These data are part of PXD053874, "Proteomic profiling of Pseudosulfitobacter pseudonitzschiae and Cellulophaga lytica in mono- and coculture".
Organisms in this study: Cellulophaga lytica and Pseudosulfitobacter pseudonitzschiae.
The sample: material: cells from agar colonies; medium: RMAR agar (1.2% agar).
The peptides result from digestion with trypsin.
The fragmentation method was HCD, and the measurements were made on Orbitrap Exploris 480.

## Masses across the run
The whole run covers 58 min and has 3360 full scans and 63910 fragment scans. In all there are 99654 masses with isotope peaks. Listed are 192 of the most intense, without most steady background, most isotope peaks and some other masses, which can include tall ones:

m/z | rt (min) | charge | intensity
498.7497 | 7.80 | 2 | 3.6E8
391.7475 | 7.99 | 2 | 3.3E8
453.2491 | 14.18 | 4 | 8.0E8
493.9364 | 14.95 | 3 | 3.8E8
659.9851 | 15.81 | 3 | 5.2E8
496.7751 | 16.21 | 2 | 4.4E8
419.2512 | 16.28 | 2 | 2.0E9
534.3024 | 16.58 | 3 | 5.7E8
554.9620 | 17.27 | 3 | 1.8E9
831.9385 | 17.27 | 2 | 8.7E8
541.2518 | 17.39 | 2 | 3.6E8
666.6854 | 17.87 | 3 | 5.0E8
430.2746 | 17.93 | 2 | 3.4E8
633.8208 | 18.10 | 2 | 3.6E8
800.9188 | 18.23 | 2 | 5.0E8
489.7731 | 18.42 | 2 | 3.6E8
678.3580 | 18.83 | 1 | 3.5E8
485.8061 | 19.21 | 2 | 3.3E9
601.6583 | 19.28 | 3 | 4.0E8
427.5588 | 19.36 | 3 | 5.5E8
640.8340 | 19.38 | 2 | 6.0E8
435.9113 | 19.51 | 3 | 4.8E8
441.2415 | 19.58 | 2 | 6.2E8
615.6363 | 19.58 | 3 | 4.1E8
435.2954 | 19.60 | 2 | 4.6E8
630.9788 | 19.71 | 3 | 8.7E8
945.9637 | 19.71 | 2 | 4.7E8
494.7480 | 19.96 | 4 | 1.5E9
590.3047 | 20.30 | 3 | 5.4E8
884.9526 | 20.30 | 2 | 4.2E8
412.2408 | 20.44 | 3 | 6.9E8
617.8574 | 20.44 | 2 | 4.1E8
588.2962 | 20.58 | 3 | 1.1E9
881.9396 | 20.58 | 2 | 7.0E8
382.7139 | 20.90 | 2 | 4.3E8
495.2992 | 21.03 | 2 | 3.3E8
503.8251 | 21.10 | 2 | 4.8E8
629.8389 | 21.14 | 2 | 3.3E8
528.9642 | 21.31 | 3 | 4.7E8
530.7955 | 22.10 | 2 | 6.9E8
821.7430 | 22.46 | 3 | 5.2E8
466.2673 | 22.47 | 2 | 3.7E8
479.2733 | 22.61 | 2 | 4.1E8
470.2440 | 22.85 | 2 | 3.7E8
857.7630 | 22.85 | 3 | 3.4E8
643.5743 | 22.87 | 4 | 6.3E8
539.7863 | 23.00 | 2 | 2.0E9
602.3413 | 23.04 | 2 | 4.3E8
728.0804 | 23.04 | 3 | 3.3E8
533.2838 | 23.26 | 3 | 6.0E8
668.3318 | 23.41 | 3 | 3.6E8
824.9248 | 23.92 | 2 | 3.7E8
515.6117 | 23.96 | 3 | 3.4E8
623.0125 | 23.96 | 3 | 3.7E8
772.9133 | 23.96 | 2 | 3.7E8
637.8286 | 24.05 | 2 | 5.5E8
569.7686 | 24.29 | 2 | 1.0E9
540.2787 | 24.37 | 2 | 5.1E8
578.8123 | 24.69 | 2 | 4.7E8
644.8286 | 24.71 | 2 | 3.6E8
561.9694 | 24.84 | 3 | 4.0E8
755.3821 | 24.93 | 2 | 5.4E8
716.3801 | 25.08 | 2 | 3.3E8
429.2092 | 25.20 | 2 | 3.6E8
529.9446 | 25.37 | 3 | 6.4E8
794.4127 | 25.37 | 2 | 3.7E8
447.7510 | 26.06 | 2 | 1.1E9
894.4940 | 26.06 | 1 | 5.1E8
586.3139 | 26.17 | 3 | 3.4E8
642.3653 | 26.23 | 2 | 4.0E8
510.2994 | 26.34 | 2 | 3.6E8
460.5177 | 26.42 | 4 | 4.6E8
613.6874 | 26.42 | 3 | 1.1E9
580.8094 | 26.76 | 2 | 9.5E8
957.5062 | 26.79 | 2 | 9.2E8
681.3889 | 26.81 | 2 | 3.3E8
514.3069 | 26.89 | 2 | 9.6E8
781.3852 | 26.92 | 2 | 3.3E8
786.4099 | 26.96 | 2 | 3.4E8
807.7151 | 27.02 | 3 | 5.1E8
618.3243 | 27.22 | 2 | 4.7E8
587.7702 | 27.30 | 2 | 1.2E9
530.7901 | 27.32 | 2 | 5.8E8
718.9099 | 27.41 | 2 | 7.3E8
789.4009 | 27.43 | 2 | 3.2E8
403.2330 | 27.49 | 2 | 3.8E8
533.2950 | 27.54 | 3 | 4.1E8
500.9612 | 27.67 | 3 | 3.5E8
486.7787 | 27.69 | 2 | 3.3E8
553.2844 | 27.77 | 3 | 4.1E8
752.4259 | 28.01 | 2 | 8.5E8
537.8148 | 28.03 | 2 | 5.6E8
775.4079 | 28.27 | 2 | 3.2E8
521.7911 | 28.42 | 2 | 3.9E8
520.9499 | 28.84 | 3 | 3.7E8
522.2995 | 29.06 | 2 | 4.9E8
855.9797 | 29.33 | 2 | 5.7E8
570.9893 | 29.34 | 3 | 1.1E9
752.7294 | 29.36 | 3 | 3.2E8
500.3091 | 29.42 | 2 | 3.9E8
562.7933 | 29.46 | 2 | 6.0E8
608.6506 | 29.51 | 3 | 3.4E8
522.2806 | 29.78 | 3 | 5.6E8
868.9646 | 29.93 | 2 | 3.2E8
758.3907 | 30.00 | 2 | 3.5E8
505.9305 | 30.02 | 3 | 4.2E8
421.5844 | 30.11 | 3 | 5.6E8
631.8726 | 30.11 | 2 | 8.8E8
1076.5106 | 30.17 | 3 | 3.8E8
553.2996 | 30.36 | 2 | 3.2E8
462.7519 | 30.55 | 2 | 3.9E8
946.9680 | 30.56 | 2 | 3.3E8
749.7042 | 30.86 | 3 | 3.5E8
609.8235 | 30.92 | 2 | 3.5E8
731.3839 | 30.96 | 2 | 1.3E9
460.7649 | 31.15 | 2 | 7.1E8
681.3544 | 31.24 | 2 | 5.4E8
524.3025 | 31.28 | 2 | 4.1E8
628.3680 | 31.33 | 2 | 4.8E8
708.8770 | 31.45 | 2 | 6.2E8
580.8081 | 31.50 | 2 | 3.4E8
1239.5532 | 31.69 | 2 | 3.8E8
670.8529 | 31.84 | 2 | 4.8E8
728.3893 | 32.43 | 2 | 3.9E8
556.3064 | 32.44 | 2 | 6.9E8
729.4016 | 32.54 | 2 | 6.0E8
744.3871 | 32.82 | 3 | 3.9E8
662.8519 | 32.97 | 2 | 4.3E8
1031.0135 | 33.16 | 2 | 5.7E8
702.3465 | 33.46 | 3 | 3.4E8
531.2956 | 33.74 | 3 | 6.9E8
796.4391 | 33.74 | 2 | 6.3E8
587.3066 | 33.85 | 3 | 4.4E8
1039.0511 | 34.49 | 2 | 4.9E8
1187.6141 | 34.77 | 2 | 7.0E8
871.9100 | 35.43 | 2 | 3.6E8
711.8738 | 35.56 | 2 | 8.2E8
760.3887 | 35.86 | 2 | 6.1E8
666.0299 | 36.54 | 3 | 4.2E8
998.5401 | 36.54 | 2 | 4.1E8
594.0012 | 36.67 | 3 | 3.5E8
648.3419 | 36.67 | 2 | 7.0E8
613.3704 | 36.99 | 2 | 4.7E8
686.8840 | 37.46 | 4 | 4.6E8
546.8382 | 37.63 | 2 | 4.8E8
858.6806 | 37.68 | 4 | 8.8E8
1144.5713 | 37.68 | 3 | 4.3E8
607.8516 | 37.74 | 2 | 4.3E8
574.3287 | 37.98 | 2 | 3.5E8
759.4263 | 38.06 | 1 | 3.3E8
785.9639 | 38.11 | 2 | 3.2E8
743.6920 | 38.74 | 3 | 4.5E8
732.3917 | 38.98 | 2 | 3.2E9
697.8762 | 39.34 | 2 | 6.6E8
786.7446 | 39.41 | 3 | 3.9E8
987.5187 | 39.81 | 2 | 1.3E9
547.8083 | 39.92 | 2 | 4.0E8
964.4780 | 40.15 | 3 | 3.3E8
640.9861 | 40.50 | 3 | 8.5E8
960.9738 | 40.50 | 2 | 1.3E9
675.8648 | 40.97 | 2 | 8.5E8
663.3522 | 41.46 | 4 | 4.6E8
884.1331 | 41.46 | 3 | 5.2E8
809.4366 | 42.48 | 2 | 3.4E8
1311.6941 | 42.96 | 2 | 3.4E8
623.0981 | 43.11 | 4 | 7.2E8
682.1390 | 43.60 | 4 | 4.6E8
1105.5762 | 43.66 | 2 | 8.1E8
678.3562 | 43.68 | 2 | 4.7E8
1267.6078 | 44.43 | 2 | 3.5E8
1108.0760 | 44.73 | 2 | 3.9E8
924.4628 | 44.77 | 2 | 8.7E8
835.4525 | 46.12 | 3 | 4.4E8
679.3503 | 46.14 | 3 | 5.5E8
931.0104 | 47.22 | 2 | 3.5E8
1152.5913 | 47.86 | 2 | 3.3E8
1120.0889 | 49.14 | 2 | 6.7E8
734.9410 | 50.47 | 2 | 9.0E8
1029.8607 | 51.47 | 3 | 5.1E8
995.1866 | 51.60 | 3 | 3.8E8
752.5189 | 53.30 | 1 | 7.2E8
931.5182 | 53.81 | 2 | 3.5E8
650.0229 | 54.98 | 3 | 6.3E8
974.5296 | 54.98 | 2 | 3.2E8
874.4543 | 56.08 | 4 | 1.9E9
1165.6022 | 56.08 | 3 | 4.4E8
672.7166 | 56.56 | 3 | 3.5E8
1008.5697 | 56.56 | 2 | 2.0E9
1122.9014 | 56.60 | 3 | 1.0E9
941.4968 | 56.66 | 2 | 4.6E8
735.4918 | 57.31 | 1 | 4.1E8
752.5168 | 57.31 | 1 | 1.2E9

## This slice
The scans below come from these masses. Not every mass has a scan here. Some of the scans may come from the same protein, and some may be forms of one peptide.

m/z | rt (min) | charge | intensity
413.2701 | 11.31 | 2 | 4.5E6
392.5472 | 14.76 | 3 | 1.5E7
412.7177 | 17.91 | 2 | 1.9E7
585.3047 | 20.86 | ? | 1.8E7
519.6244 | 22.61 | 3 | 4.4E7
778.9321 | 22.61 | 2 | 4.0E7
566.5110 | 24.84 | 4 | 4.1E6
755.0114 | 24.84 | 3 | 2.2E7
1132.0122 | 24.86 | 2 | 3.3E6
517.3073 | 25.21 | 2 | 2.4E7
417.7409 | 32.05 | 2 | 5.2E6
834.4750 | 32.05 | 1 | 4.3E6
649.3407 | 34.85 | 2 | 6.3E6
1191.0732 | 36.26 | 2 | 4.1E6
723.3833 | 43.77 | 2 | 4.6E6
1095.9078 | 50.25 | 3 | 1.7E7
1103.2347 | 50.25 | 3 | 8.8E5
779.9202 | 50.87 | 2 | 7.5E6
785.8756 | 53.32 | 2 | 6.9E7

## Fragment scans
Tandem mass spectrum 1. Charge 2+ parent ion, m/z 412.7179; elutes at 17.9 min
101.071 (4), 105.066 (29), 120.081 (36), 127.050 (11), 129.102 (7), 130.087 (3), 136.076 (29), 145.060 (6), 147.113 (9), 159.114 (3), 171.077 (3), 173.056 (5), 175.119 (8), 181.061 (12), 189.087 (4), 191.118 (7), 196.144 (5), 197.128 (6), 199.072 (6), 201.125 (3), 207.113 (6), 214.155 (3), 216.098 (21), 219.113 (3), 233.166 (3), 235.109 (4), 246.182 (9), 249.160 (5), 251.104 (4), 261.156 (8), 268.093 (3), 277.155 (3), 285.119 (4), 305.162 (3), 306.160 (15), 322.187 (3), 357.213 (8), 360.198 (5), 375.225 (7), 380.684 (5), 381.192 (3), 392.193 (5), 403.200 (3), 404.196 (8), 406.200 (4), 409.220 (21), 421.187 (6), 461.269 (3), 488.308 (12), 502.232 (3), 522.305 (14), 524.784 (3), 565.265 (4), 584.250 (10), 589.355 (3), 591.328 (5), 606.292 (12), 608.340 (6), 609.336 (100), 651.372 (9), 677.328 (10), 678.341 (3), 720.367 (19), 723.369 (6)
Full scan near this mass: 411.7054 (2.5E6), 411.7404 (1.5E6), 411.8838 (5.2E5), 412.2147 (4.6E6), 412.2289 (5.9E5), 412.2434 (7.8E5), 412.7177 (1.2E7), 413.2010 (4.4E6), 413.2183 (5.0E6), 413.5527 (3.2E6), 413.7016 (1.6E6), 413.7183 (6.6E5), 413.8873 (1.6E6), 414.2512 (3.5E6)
Interpreted peaks: 175.12 y1 +R, 322.19 y2 +F, 409.22 y3 +S, 522.31 y4 +I, 609.34 y5 +S, 216.10 b2 +SQ, 305.16 y2-NH3, 392.19 y3-NH3, 591.33 y5-H2O, 720.37 y6-NH3, 360.20 y6-H2O 2+, 199.07 b2-NH3, 285.12 b3-H2O, 201.13 int SI, 207.11 int SF-CO, 235.11 int SF, 101.07 imm Q, 120.08 imm F
Leading candidate: SQSISFR - near certain

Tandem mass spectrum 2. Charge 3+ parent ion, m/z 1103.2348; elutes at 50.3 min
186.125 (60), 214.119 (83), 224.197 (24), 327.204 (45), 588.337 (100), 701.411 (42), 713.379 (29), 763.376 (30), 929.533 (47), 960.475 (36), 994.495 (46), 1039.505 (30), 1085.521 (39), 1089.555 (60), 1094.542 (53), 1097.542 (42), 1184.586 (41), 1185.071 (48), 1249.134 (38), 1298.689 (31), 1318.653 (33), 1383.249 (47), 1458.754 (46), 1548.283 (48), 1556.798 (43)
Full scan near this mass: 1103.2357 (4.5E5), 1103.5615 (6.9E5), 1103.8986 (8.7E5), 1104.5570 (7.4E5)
Interpreted peaks: 588.34 y6, 701.41 y7 +L, 929.53 y9 +ID, 1556.80 y14, 1184.59 y21 2+, 214.12 b2 +NV, 327.20 b3 +L, 713.38 b7, 763.38 b14 2+, 994.50 b18 2+, 186.13 a2, 1097.54 parent-NH3 3+
Leading candidate: NVLESGLVKPEDEDLIVDYIDIDLPGSLSK with a sodium ion in place of a proton (+21.982 Da); the site is not settled - toss-up

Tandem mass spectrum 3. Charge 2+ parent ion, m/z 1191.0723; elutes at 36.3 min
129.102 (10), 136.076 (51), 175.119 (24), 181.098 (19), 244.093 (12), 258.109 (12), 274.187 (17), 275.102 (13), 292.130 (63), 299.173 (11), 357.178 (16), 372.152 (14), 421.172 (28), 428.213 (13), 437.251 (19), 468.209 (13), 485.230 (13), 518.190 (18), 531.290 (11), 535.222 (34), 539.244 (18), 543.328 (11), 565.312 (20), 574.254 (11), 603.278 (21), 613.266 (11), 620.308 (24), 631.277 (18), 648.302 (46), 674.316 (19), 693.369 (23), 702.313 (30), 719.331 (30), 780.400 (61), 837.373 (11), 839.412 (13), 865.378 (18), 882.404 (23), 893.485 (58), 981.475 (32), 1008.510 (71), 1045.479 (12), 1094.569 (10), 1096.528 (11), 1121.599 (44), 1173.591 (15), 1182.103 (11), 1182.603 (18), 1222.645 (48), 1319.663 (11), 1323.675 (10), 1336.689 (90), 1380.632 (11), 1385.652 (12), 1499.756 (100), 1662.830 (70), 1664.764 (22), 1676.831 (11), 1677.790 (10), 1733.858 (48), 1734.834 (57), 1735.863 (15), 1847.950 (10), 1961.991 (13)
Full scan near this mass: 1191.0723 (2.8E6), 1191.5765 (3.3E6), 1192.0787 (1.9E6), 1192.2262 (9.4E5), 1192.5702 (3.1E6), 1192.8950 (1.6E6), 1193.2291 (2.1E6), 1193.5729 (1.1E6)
Interpreted peaks: 175.12 y1 +R, 274.19 y2 +V, 437.25 y3 +Y, 565.31 y4 +Q, 693.37 y5 +Q, 780.40 y6 +S, 893.49 y7 +L, 1008.51 y8 +D, 1121.60 y9 +L, 1222.65 y10 +T, 1336.69 y11 +N, 1499.76 y12 +Y, 1662.83 y13 +Y, 1733.86 y14 +A, 292.13 b2 +YQ, 421.17 b3 +E, 535.22 b4 +N, 648.30 b5 +L, 719.33 b6 +A, 882.40 b7 +Y, 1045.48 b8 +Y, 1319.66 y11-NH3, 275.10 b2-NH3, 518.19 b4-NH3, 631.28 b5-NH3, 702.31 b6-NH3, 865.38 b7-NH3, 620.31 a5, 244.09 int EN, 258.11 int QE, 299.17 int NLA, 357.18 int ENL, 372.15 int QEN, 428.21 int ENLA, 136.08 imm Y
Leading candidate: YQENLAYYNTLDLSQQYVR - near certain

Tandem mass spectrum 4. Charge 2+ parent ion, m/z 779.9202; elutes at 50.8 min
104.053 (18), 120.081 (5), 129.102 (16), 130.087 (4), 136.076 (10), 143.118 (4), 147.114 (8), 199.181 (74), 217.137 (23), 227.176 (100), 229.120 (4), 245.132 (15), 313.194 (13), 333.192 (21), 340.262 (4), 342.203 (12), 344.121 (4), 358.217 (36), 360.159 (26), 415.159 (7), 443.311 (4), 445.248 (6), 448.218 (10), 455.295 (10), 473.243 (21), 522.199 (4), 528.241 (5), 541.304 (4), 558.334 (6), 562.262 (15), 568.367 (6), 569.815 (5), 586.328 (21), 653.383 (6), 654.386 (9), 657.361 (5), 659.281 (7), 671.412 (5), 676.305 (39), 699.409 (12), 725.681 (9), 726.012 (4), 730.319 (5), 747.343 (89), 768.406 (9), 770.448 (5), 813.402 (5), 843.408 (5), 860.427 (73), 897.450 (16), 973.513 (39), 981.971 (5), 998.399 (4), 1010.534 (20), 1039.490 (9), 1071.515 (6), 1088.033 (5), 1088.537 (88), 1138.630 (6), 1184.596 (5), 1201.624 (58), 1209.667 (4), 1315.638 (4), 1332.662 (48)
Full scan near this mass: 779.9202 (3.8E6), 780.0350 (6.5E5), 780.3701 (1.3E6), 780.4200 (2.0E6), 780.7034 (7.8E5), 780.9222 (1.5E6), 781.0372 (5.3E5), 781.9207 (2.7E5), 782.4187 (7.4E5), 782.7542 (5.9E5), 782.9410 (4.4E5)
Interpreted peaks: 147.11 y1 +K, 333.19 y2 +W, 448.22 y3 +D, 562.26 y4 +N, 676.31 y5 +N, 747.34 y6 +A, 860.43 y7 +L, 973.51 y8 +L, 1088.54 y9 +D, 1201.62 y10 +L, 1332.66 y11 +M, 227.18 b2 +LL, 358.22 b3 +M, 586.33 b5 +LD, 699.41 b6 +L, 129.10 y1-H2O, 130.09 y1-NH3, 659.28 y5-NH3, 730.32 y6-NH3, 843.41 y7-NH3, 1071.52 y9-NH3, 1184.60 y10-NH3, 1315.64 y11-NH3, 199.18 a2, 558.33 a5, 671.41 a6, 217.14 int LM-CO, 229.12 int LD, 245.13 int LM, 342.20 int LDL, 344.12 int NND, 360.16 int MLD, 415.16 int ANND, 473.24 int LMLD, 104.05 imm M
Leading candidate: LLMLDLLANNDWK - near certain

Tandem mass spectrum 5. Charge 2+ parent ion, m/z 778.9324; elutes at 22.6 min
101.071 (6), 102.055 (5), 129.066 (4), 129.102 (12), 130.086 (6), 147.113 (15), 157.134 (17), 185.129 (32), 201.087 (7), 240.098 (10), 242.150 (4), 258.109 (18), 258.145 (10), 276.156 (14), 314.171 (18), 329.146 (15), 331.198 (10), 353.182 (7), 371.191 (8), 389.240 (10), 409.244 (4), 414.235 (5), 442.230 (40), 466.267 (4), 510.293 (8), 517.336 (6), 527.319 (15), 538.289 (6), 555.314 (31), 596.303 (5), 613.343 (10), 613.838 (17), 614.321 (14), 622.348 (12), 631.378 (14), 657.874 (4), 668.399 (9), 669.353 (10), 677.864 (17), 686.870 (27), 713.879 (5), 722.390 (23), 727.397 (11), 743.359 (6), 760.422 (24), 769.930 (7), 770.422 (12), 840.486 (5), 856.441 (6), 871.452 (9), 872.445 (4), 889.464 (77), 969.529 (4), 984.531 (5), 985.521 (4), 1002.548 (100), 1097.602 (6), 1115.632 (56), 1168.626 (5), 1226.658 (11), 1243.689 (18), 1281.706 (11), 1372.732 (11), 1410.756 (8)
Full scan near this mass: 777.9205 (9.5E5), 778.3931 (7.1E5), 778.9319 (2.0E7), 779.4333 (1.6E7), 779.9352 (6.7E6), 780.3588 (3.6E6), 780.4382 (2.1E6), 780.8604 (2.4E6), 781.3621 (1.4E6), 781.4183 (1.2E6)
Interpreted peaks: 147.11 y1 +K, 276.16 y2 +E, 389.24 y3 +I, 517.34 y4 +K, 631.38 y5 +N, 760.42 y6 +E, 889.46 y7 +E, 1002.55 y8 +I, 1115.63 y9 +L, 1243.69 y10 +Q, 622.35 y10 2+, 1372.73 y11 +E, 686.87 y11 2+, 722.39 y12 2+ +A, 185.13 b2 +LA, 314.17 b3 +E, 442.23 b4 +Q, 555.31 b5 +L, 668.40 b6 +I, 1168.63 b10, 1281.71 b11 +I, 1410.76 b12 +E, 129.10 y1-H2O, 130.09 y1-NH3, 258.15 y2-H2O, 871.45 y7-H2O, 872.45 y7-NH3, 984.53 y8-H2O, 985.52 y8-NH3, 1226.66 y10-NH3, 613.34 y10-H2O 2+, 613.84 y10-NH3 2+, 677.86 y11-H2O 2+, 713.88 y12-NH3 2+, 538.29 b5-NH3, 157.13 a2, 414.24 a4, 527.32 a5, 769.93 parent-H2O 2+, 770.42 parent-NH3 2+, 201.09 int AE, 240.10 int EQ-H2O, 242.15 int QL, 258.11 int EQ, 329.15 int AEQ, 353.18 int EQL-H2O, 371.19 int EQL, 101.07 imm Q, 102.06 imm E
Leading candidate: LAEQLIEENKIEK - near certain

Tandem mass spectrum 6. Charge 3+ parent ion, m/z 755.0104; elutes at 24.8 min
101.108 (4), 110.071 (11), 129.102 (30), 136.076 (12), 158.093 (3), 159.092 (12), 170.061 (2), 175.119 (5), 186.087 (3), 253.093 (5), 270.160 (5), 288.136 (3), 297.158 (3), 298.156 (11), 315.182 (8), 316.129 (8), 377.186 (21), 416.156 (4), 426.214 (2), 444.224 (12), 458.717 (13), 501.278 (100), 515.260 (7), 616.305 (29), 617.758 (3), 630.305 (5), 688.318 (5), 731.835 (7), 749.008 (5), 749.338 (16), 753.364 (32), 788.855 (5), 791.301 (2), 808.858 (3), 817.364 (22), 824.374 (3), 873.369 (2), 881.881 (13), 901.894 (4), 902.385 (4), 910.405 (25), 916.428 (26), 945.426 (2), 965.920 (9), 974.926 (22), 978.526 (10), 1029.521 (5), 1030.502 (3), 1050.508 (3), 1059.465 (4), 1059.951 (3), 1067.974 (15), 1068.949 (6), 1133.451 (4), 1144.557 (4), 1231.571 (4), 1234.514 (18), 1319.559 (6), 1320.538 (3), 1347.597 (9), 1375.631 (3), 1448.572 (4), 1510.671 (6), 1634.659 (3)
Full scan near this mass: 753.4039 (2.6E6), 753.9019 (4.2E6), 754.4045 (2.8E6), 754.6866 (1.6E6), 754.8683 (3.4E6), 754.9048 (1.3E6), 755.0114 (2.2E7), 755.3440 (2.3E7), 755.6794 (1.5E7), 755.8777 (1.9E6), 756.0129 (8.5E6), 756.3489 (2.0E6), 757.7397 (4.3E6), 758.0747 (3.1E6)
Interpreted peaks: 175.12 y1 +R, 501.28 y4 +PQT, 616.31 y5 +D, 753.36 y6 +H, 377.19 y6 2+, 916.43 y7 +Y, 458.72 y7 2+, 1029.52 y8 +I, 515.26 y8 2+, 1231.57 y10 +SD, 1375.63 y12 +GS, 688.32 y12 2+, 731.84 y13 2+ +S, 788.86 y14 2+ +N, 817.36 y15 2+ +G, 910.41 y16 2+ +W, 974.93 y17 2+ +E, 1067.97 y18 2+ +W, 315.18 b2 +KW, 158.09 b2 2+, 444.22 b3 +E, 630.31 b4 +W, 945.43 b8, 1234.51 b11 +SSD, 617.76 b11 2+, 1347.60 b12 +I, 1510.67 b13 +Y, 881.88 b15 2+ +HD, 808.86 y15-NH3 2+, 901.89 y16-NH3 2+, 965.92 y17-H2O 2+, 298.16 b2-NH3, 426.21 b3-H2O, 873.37 b15-NH3 2+, 101.11 a1, 749.01 parent-H2O 3+, 749.34 parent-NH3 3+, 253.09 int HD, 288.14 int WE-CO, 316.13 int WE, 416.16 int YHD, 110.07 imm H, 136.08 imm Y, 159.09 imm W
Leading candidate: KWEWGNSGSSDIYHDPQTR - near certain

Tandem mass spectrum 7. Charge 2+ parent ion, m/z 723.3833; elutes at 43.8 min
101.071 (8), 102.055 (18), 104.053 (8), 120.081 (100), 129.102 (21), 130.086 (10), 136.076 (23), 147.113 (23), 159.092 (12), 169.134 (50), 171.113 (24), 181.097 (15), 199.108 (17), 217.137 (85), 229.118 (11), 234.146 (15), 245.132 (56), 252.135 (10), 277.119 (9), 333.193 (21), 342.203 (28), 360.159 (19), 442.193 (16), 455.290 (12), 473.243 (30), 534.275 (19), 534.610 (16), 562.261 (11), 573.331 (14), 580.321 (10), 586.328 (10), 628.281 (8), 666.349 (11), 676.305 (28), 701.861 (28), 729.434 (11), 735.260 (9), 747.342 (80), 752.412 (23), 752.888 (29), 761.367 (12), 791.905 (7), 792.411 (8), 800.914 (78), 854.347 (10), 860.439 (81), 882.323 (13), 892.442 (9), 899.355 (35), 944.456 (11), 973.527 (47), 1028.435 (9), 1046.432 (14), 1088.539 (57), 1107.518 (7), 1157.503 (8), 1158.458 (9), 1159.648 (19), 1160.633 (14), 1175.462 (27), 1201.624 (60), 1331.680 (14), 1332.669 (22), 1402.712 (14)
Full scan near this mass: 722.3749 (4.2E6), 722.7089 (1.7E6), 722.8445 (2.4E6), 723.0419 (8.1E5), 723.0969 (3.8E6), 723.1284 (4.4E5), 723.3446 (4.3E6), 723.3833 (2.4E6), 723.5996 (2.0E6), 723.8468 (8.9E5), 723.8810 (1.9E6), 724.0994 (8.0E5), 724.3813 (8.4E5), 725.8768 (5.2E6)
Compared with scan 4, the neutral mass is about 113.07 Da lighter. The peaks in common include that scan's y1, y2, y4, y5, y6, y9, y10 and y11. Shifted by that mass: scan 4's b5 to 473.24 (b4 here), b6 to 586.33 (b5 here).
Interpreted peaks: 147.11 y1 +K, 333.19 y2 +W, 562.26 y4 +ND, 676.31 y5 +N, 747.34 y6 +A, 1088.54 y9 +DLL, 1201.62 y10 +L, 1332.67 y11 +M, 245.13 b2 +LM, 473.24 b4 +LD, 586.33 b5 +L, 129.10 y1-H2O, 130.09 y1-NH3, 217.14 a2, 229.12 int LD, 342.20 int LDL, 360.16 int MLD, 455.29 int LDLL, 104.05 imm M, 159.09 imm W
Leading candidate: LMLDLLANNDWK - very likely

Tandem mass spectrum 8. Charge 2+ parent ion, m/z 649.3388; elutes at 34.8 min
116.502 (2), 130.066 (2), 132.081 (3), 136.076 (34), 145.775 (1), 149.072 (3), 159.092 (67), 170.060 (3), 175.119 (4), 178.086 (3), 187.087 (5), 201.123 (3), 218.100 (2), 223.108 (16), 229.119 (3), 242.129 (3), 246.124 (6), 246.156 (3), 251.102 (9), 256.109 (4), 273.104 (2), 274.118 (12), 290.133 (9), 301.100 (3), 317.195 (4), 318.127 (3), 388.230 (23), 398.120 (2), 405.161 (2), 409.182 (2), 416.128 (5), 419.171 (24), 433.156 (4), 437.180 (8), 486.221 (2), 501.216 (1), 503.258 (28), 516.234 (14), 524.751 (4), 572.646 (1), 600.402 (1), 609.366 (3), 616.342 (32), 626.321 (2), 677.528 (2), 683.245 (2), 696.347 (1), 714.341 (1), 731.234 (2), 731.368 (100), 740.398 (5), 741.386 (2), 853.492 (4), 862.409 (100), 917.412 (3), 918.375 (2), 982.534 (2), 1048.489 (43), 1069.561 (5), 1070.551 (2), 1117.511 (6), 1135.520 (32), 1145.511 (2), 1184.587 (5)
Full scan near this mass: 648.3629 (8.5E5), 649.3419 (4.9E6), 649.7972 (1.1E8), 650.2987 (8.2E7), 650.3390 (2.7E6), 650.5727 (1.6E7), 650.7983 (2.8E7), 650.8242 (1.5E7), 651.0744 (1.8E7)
Interpreted peaks: 609.37 y5, 740.40 y6 +M, 853.49 y7 +L, 982.53 y8 +E, 1069.56 y9 +S, 1184.59 y10 +D, 229.12 b2 +ID, 201.12 a2, 136.08 imm Y
Leading candidate: IDSELMYSIVK - very likely
Probable second peptide in the scan: YSWMDIDAAAR, 2+, precursor 649.80. Ions: 175.12 y1, 246.16 y2, 251.10 b2, 317.20 y3, 388.23 y4, 437.18 b3, 503.26 y5, 616.34 y6, 731.37 y7, 862.41 y8, 1048.49 y9, 1135.52 y10

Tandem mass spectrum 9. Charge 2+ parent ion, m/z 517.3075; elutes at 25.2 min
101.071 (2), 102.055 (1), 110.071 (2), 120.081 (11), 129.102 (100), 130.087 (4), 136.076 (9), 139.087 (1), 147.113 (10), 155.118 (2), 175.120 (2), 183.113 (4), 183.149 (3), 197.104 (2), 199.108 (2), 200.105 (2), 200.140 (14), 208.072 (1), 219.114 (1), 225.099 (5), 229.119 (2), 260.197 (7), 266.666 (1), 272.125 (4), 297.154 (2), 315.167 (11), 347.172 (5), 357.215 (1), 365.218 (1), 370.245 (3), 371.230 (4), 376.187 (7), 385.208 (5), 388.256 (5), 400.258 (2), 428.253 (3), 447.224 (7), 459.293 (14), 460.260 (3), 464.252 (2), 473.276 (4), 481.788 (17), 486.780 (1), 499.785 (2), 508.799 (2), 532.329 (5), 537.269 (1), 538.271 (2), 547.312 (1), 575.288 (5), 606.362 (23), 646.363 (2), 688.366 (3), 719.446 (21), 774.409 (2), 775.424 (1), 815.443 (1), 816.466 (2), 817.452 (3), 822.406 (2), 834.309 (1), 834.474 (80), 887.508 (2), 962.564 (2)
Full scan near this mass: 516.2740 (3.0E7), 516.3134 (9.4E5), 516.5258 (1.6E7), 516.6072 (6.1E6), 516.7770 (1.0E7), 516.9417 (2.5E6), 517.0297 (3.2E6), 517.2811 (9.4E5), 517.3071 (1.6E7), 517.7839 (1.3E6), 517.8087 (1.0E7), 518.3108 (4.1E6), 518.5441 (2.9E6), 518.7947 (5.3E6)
Interpreted peaks: 147.11 y1 +K, 260.20 y2 +L, 388.26 y3 +Q, 459.29 y4 +A, 606.36 y5 +F, 719.45 y6 +L, 834.47 y7 +D, 962.56 y8 +K, 481.79 y8 2+, 200.14 b2 +AK, 315.17 b3 +D, 428.25 b4 +L, 646.36 b6 +FA, 774.41 b7 +Q, 887.51 b8 +L, 129.10 y1-H2O, 130.09 y1-NH3, 370.25 y3-H2O, 371.23 y3-NH3, 816.47 y7-H2O, 817.45 y7-NH3, 473.28 y8-NH3 2+, 183.11 b2-NH3, 297.15 b3-H2O, 400.26 a4, 200.11 int AQ, 219.11 int FA, 229.12 int DL, 347.17 int FAQ, 357.22 int KDL, 376.19 int DLF, 447.22 int DLFA, 101.07 imm Q, 120.08 imm F
Leading candidate: AKDLFAQLK - near certain

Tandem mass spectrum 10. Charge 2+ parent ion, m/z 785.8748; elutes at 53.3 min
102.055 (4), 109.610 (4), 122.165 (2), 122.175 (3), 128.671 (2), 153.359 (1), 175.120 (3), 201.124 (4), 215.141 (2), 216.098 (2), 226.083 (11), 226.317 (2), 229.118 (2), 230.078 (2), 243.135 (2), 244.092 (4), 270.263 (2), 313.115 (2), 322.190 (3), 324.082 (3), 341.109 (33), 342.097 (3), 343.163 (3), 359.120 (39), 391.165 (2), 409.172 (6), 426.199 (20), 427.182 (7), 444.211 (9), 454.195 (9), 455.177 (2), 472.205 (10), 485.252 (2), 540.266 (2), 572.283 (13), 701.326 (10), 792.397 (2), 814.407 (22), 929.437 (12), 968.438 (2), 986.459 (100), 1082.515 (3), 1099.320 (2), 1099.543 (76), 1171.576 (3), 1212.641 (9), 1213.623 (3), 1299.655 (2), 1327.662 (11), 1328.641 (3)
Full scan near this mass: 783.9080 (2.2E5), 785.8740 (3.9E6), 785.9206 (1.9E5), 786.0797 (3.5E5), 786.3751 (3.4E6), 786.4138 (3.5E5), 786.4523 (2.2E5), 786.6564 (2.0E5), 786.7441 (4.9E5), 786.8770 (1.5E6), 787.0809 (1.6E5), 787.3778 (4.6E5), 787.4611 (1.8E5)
Interpreted peaks: 175.12 y1 +R, 322.19 y2 +F, 485.25 y3 +Y, 572.28 y4 +S, 701.33 y5 +E, 814.41 y6 +L, 929.44 y7 +D, 986.46 y8 +G, 1099.54 y9 +L, 1212.64 y10 +I, 1327.66 y11 +D, 244.09 b2 +EN, 359.12 b3 +D, 472.21 b4 +I, 968.44 y8-H2O, 1082.52 y9-NH3, 226.08 b2-H2O, 341.11 b3-H2O, 342.10 b3-NH3, 454.20 b4-H2O, 455.18 b4-NH3, 102.06 a1, 216.10 a2, 444.21 a4, 201.12 int DI-CO, 215.14 int LE-CO, 229.12 int DI, 230.08 int ND, 243.14 int LE, 343.16 int NDI
Leading candidate: ENDILGDLESYFR - near certain

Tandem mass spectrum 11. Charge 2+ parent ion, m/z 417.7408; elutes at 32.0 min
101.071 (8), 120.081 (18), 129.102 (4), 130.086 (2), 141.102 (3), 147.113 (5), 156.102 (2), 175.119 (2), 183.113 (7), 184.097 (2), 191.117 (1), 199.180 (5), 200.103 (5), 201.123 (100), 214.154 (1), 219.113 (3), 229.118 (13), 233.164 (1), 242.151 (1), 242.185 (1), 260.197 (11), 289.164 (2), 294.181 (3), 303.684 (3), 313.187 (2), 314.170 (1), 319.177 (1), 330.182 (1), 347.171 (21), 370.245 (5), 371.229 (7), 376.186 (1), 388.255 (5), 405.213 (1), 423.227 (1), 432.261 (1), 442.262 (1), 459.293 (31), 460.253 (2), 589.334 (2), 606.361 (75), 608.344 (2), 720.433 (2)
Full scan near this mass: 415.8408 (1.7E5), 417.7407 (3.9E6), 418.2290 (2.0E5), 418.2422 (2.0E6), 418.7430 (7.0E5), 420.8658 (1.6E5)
Against scan 9, the neutral mass is about 199.13 Da lighter. Shared peaks include scan 9's y1, y2, y3, y4 and y5. Moved by the same mass: scan 9's b4 to 229.12 (b2 here).
Interpreted peaks: 147.11 y1 +K, 260.20 y2 +L, 388.26 y3 +Q, 459.29 y4 +A, 606.36 y5 +F, 303.68 y5 2+, 229.12 b2 +DL, 376.19 b3 +F, 129.10 y1-H2O, 130.09 y1-NH3, 242.19 y2-H2O, 370.25 y3-H2O, 371.23 y3-NH3, 442.26 y4-NH3, 589.33 y5-NH3, 201.12 a2, 191.12 int FA-CO, 200.10 int AQ, 214.15 int QL-CO, 219.11 int FA, 242.15 int QL, 313.19 int AQL, 347.17 int FAQ, 460.25 int LFAQ, 101.07 imm Q, 120.08 imm F
Leading candidate: DLFAQLK - near certain

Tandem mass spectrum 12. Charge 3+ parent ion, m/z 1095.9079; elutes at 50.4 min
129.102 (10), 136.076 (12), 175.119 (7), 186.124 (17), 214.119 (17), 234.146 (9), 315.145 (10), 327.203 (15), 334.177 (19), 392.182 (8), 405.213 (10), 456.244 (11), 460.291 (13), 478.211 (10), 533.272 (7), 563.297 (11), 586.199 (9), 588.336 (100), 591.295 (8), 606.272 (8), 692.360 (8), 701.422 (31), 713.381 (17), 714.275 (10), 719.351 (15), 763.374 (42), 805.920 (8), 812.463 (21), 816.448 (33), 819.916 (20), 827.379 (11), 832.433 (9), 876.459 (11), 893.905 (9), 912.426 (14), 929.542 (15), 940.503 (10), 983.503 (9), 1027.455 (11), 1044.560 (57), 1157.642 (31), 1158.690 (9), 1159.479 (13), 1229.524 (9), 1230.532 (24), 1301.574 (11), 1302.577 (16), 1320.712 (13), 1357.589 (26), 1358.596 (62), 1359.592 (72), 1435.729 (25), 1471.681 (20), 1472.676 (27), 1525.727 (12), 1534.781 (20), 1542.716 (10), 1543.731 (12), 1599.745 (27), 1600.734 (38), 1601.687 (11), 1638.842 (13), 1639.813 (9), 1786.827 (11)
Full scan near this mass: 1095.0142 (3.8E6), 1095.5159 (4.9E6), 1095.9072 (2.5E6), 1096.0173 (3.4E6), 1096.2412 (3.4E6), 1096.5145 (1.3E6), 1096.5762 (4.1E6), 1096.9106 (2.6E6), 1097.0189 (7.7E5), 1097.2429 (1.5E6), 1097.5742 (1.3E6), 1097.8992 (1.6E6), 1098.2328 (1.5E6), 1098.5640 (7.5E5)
Interpreted peaks: 234.15 y2 +SK, 588.34 y6, 701.42 y7 +L, 816.45 y8 +D, 929.54 y9 +I, 1044.56 y10 +D, 1157.64 y11 +I, 1320.71 y12 +Y, 1435.73 y13 +D, 1534.78 y14 +V, 214.12 b2 +NV, 327.20 b3 +L, 456.24 b4 +E, 713.38 b7 +SGL, 812.46 b8 +V, 1525.73 b14, 763.37 b14 2+, 1638.84 b15 +L, 819.92 b15 2+, 876.46 b16 2+ +I, 983.50 b18 2+ +VD, 129.10 y1-H2O, 186.12 a2, 392.18 int DYI, 586.20 int PEDED, 136.08 imm Y
Leading candidate: NVLESGLVKPEDEDLIVDYIDIDLPGSLSK - near certain

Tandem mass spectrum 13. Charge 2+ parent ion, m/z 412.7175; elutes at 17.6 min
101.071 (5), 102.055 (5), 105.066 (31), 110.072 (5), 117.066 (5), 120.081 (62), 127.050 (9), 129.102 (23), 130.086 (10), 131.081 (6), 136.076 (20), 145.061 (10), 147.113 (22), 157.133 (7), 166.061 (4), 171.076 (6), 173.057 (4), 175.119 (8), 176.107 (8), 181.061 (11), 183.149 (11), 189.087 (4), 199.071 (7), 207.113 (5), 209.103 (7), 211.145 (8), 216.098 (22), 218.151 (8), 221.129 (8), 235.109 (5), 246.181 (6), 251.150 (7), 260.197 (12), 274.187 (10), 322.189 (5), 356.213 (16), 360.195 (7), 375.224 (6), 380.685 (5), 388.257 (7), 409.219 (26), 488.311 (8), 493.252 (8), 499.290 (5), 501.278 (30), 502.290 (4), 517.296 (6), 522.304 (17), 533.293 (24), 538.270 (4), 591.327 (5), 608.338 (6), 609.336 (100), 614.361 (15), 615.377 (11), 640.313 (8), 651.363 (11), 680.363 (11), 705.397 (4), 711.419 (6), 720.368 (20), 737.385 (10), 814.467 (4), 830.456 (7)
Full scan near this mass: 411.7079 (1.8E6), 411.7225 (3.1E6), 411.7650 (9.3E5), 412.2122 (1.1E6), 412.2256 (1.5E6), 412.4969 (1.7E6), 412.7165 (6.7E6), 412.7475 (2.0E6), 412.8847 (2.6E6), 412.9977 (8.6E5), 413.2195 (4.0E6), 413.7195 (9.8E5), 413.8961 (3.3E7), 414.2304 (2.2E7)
The same precursor as scan 1 and at about the same time. Recurring here: that scan's b2, y1, y2, y3, y4 and y5.
Interpreted peaks: 175.12 y1 +R, 322.19 y2 +F, 409.22 y3 +S, 522.30 y4 +I, 609.34 y5 +S, 216.10 b2 +SQ, 591.33 y5-H2O, 720.37 y6-NH3, 360.20 y6-H2O 2+, 199.07 b2-NH3, 101.07 imm Q, 120.08 imm F
Leading candidate: SQSISFR - near certain
Probable second peptide in the scan: IHNQIVKPTVEGLAK, 4+, precursor 412.50. Ions: 147.11 y1, 218.15 y2, 251.15 b2, 388.26 y4, 493.25 b4, 517.30 y5, 814.47 y8

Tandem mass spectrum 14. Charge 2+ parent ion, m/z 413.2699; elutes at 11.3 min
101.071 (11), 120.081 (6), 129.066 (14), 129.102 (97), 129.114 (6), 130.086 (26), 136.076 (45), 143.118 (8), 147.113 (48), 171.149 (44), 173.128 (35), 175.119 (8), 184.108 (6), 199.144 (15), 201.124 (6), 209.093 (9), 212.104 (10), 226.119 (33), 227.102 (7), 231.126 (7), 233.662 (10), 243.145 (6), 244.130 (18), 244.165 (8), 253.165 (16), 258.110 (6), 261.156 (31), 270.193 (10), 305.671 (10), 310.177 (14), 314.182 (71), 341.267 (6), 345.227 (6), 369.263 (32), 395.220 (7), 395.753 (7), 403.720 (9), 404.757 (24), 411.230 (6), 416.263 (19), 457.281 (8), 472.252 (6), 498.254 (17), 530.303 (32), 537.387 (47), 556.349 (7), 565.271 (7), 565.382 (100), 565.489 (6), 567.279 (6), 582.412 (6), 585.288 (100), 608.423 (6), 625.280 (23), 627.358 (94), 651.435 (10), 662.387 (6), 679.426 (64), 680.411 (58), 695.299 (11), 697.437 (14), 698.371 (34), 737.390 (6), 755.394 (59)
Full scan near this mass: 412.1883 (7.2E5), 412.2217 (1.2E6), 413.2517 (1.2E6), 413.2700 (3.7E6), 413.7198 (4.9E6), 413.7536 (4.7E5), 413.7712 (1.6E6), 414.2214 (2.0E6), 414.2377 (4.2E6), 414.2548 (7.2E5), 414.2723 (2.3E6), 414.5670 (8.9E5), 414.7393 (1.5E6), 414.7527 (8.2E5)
Interpreted peaks: 147.11 y1 +K, 261.16 y2 +N, 457.28 y4 +PV, 556.35 y5 +V, 270.19 b2 +IR, 369.26 b3 +V, 233.66 b4 2+ +P, 565.38 b5 +V, 679.43 b6 +N, 129.10 y1-H2O, 130.09 y1-NH3, 243.15 y2-H2O, 244.13 y2-NH3, 253.17 b2-NH3, 662.39 b6-NH3, 341.27 a3, 537.39 a5, 651.44 a6, 404.76 parent-NH3 2+, 129.11 imm R
Leading candidate: IRVPVNK - near certain
Probable second peptide in the scan: VVPNAVAR, 2+, precursor 413.25. Ions: 175.12 y1, 199.14 b2, 345.23 y3, 416.26 y4, 530.30 y5, 627.36 y6

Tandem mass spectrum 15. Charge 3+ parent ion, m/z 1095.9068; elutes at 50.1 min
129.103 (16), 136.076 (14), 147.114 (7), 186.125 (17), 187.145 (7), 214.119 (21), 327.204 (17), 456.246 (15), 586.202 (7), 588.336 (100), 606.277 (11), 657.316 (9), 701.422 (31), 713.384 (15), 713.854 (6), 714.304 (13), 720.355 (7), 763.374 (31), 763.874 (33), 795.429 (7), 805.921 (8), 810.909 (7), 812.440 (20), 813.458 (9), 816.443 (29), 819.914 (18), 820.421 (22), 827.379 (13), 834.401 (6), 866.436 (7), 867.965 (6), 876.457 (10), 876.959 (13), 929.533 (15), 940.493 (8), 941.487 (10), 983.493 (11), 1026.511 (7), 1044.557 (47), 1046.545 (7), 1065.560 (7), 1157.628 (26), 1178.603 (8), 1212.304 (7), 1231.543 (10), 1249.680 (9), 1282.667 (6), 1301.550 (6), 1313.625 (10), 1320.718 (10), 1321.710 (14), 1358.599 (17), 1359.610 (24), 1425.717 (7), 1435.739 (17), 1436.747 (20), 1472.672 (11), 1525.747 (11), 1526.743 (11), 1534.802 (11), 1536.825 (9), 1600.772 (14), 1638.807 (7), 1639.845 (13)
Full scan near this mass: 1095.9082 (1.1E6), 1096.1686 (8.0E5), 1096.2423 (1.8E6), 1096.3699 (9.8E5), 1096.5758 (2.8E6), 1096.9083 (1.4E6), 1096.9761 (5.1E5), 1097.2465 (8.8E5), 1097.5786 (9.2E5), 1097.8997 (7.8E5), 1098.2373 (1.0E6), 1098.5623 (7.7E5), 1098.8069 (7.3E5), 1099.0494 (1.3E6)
Same precursor as scan 12 and at about the same time. The peaks in common include scan 12's y7, y8, y9, y10, y11, y12, y13 and y14.
Interpreted peaks: 147.11 y1 +K, 588.34 y6, 701.42 y7 +L, 816.44 y8 +D, 929.53 y9 +I, 1044.56 y10 +D, 1157.63 y11 +I, 1320.72 y12 +Y, 1435.74 y13 +D, 1534.80 y14 +V, 1536.83 y28 2+, 214.12 b2 +NV, 327.20 b3 +L, 456.25 b4 +E, 713.38 b7 +SGL, 812.44 b8 +V, 1525.75 b14, 763.37 b14 2+, 1638.81 b15 +L, 819.91 b15 2+, 876.46 b16 2+ +I, 983.49 b18 2+ +VD, 129.10 y1-H2O, 795.43 b8-NH3, 810.91 b15-H2O 2+, 186.13 a2, 586.20 int PEDED, 136.08 imm Y, 763.87 b14 2+ 13C, 820.42 b15 2+ 13C, 876.96 b16 2+ 13C, 1321.71 y12 13C, 1436.75 y13 13C, 1526.74 b14 13C
Leading candidate: NVLESGLVKPEDEDLIVDYIDIDLPGSLSK - near certain

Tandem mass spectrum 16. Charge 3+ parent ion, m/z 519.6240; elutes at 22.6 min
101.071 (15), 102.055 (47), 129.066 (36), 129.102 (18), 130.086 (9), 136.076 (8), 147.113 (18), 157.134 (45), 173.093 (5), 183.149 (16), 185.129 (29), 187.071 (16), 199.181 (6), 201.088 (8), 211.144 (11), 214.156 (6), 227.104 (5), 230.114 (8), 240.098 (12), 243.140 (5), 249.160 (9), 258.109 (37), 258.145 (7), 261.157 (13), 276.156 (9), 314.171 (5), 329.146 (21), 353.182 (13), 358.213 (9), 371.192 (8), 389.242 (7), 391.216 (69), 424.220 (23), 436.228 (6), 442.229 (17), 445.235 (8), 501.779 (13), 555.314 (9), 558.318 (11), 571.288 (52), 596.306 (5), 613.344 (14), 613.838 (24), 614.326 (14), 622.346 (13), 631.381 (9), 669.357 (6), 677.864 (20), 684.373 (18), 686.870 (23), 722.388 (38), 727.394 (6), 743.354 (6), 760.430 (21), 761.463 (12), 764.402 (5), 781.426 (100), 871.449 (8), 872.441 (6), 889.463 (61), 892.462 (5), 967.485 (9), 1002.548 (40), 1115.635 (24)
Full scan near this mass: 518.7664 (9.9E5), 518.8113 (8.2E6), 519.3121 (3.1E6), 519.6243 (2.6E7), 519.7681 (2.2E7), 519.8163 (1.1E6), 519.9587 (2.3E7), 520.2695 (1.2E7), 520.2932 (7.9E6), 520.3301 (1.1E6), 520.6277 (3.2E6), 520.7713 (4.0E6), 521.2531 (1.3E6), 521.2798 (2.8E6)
Same neutral mass as scan 5, in a different charge state and at about the same time. The peaks in common include that scan's y3, y5, y7, y8, y9, y10 2+, y11 2+ and y12 2+.
Interpreted peaks: 147.11 y1 +K, 276.16 y2 +E, 389.24 y3 +I, 631.38 y5 +NK, 889.46 y7 +EE, 445.24 y7 2+, 1002.55 y8 +I, 501.78 y8 2+, 1115.64 y9 +L, 558.32 y9 2+, 622.35 y10 2+ +Q, 686.87 y11 2+ +E, 722.39 y12 2+ +A, 185.13 b2 +LA, 314.17 b3 +E, 442.23 b4 +Q, 555.31 b5 +L, 129.10 y1-H2O, 130.09 y1-NH3, 258.15 y2-H2O, 871.45 y7-H2O, 872.44 y7-NH3, 436.23 y7-H2O 2+, 613.34 y10-H2O 2+, 613.84 y10-NH3 2+, 677.86 y11-H2O 2+, 424.22 b4-H2O, 157.13 a2, 173.09 int AE-CO, 201.09 int AE, 329.15 int AEQ, 353.18 int EQL-H2O, 371.19 int EQL, 101.07 imm Q, 102.06 imm E
Leading candidate: LAEQLIEENKIEK - near certain
Probable second peptide in the scan: AGEPIFYNK, 2+, precursor 519.77. Ions: 129.07 b2, 258.11 b3, 261.16 y2, 571.29 y4, 684.37 y5, 781.43 y6, 967.49 y8

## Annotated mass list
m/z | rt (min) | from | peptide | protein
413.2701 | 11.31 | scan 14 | IRVPVNK | DUF2723 domain-containing protein (F0RCH5)
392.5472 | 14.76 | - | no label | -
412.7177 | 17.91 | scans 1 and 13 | SQSISFR | DUF2723 domain-containing protein (F0RCH5)
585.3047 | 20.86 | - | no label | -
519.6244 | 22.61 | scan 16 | LAEQLIEENKIEK | DUF2723 domain-containing protein (F0RCH5)
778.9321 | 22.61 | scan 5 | LAEQLIEENKIEK | DUF2723 domain-containing protein (F0RCH5)
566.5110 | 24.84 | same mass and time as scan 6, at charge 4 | KWEWGNSGSSDIYHDPQTR | DUF2723 domain-containing protein (F0RCH5)
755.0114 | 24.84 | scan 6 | KWEWGNSGSSDIYHDPQTR | DUF2723 domain-containing protein (F0RCH5)
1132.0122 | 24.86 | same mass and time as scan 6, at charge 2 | KWEWGNSGSSDIYHDPQTR | DUF2723 domain-containing protein (F0RCH5)
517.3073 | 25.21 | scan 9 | AKDLFAQLK | DUF2723 domain-containing protein (F0RCH5)
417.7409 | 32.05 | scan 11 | DLFAQLK | DUF2723 domain-containing protein (F0RCH5)
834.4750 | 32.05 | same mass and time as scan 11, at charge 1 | DLFAQLK | DUF2723 domain-containing protein (F0RCH5)
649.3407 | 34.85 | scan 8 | IDSELMYSIVK | DUF2723 domain-containing protein (F0RCH5)
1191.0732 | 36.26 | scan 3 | YQENLAYYNTLDLSQQYVR | DUF2723 domain-containing protein (F0RCH5)
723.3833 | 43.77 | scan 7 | LMLDLLANNDWK | DUF2723 domain-containing protein (F0RCH5)
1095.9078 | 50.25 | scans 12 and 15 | NVLESGLVKPEDEDLIVDYIDIDLPGSLSK | DUF2723 domain-containing protein (F0RCH5)
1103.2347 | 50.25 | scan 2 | NVLESGLVKPEDEDLIVDYIDIDLPGSLSK and a sodium ion in place of a proton (+21.982 Da), position not fixed by the fragments (only a guess) | DUF2723 domain-containing protein (F0RCH5), if the peptide is right
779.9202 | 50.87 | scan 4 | LLMLDLLANNDWK | DUF2723 domain-containing protein (F0RCH5)
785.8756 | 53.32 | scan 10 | ENDILGDLESYFR | DUF2723 domain-containing protein (F0RCH5)

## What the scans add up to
- Scans 1, 3, 4, 5, 6, 7, 8, 9, 10, 11, 12, 13, 14, 15 and 16: 12 peptides of DUF2723 domain-containing protein (Celly_1849, F0RCH5). These scans cover residues 812-818, 820-849, 852-864, 911-947, 953-965, 1004-1012 and 1015-1046 of its 1117 residues. Scan 2 may belong here too.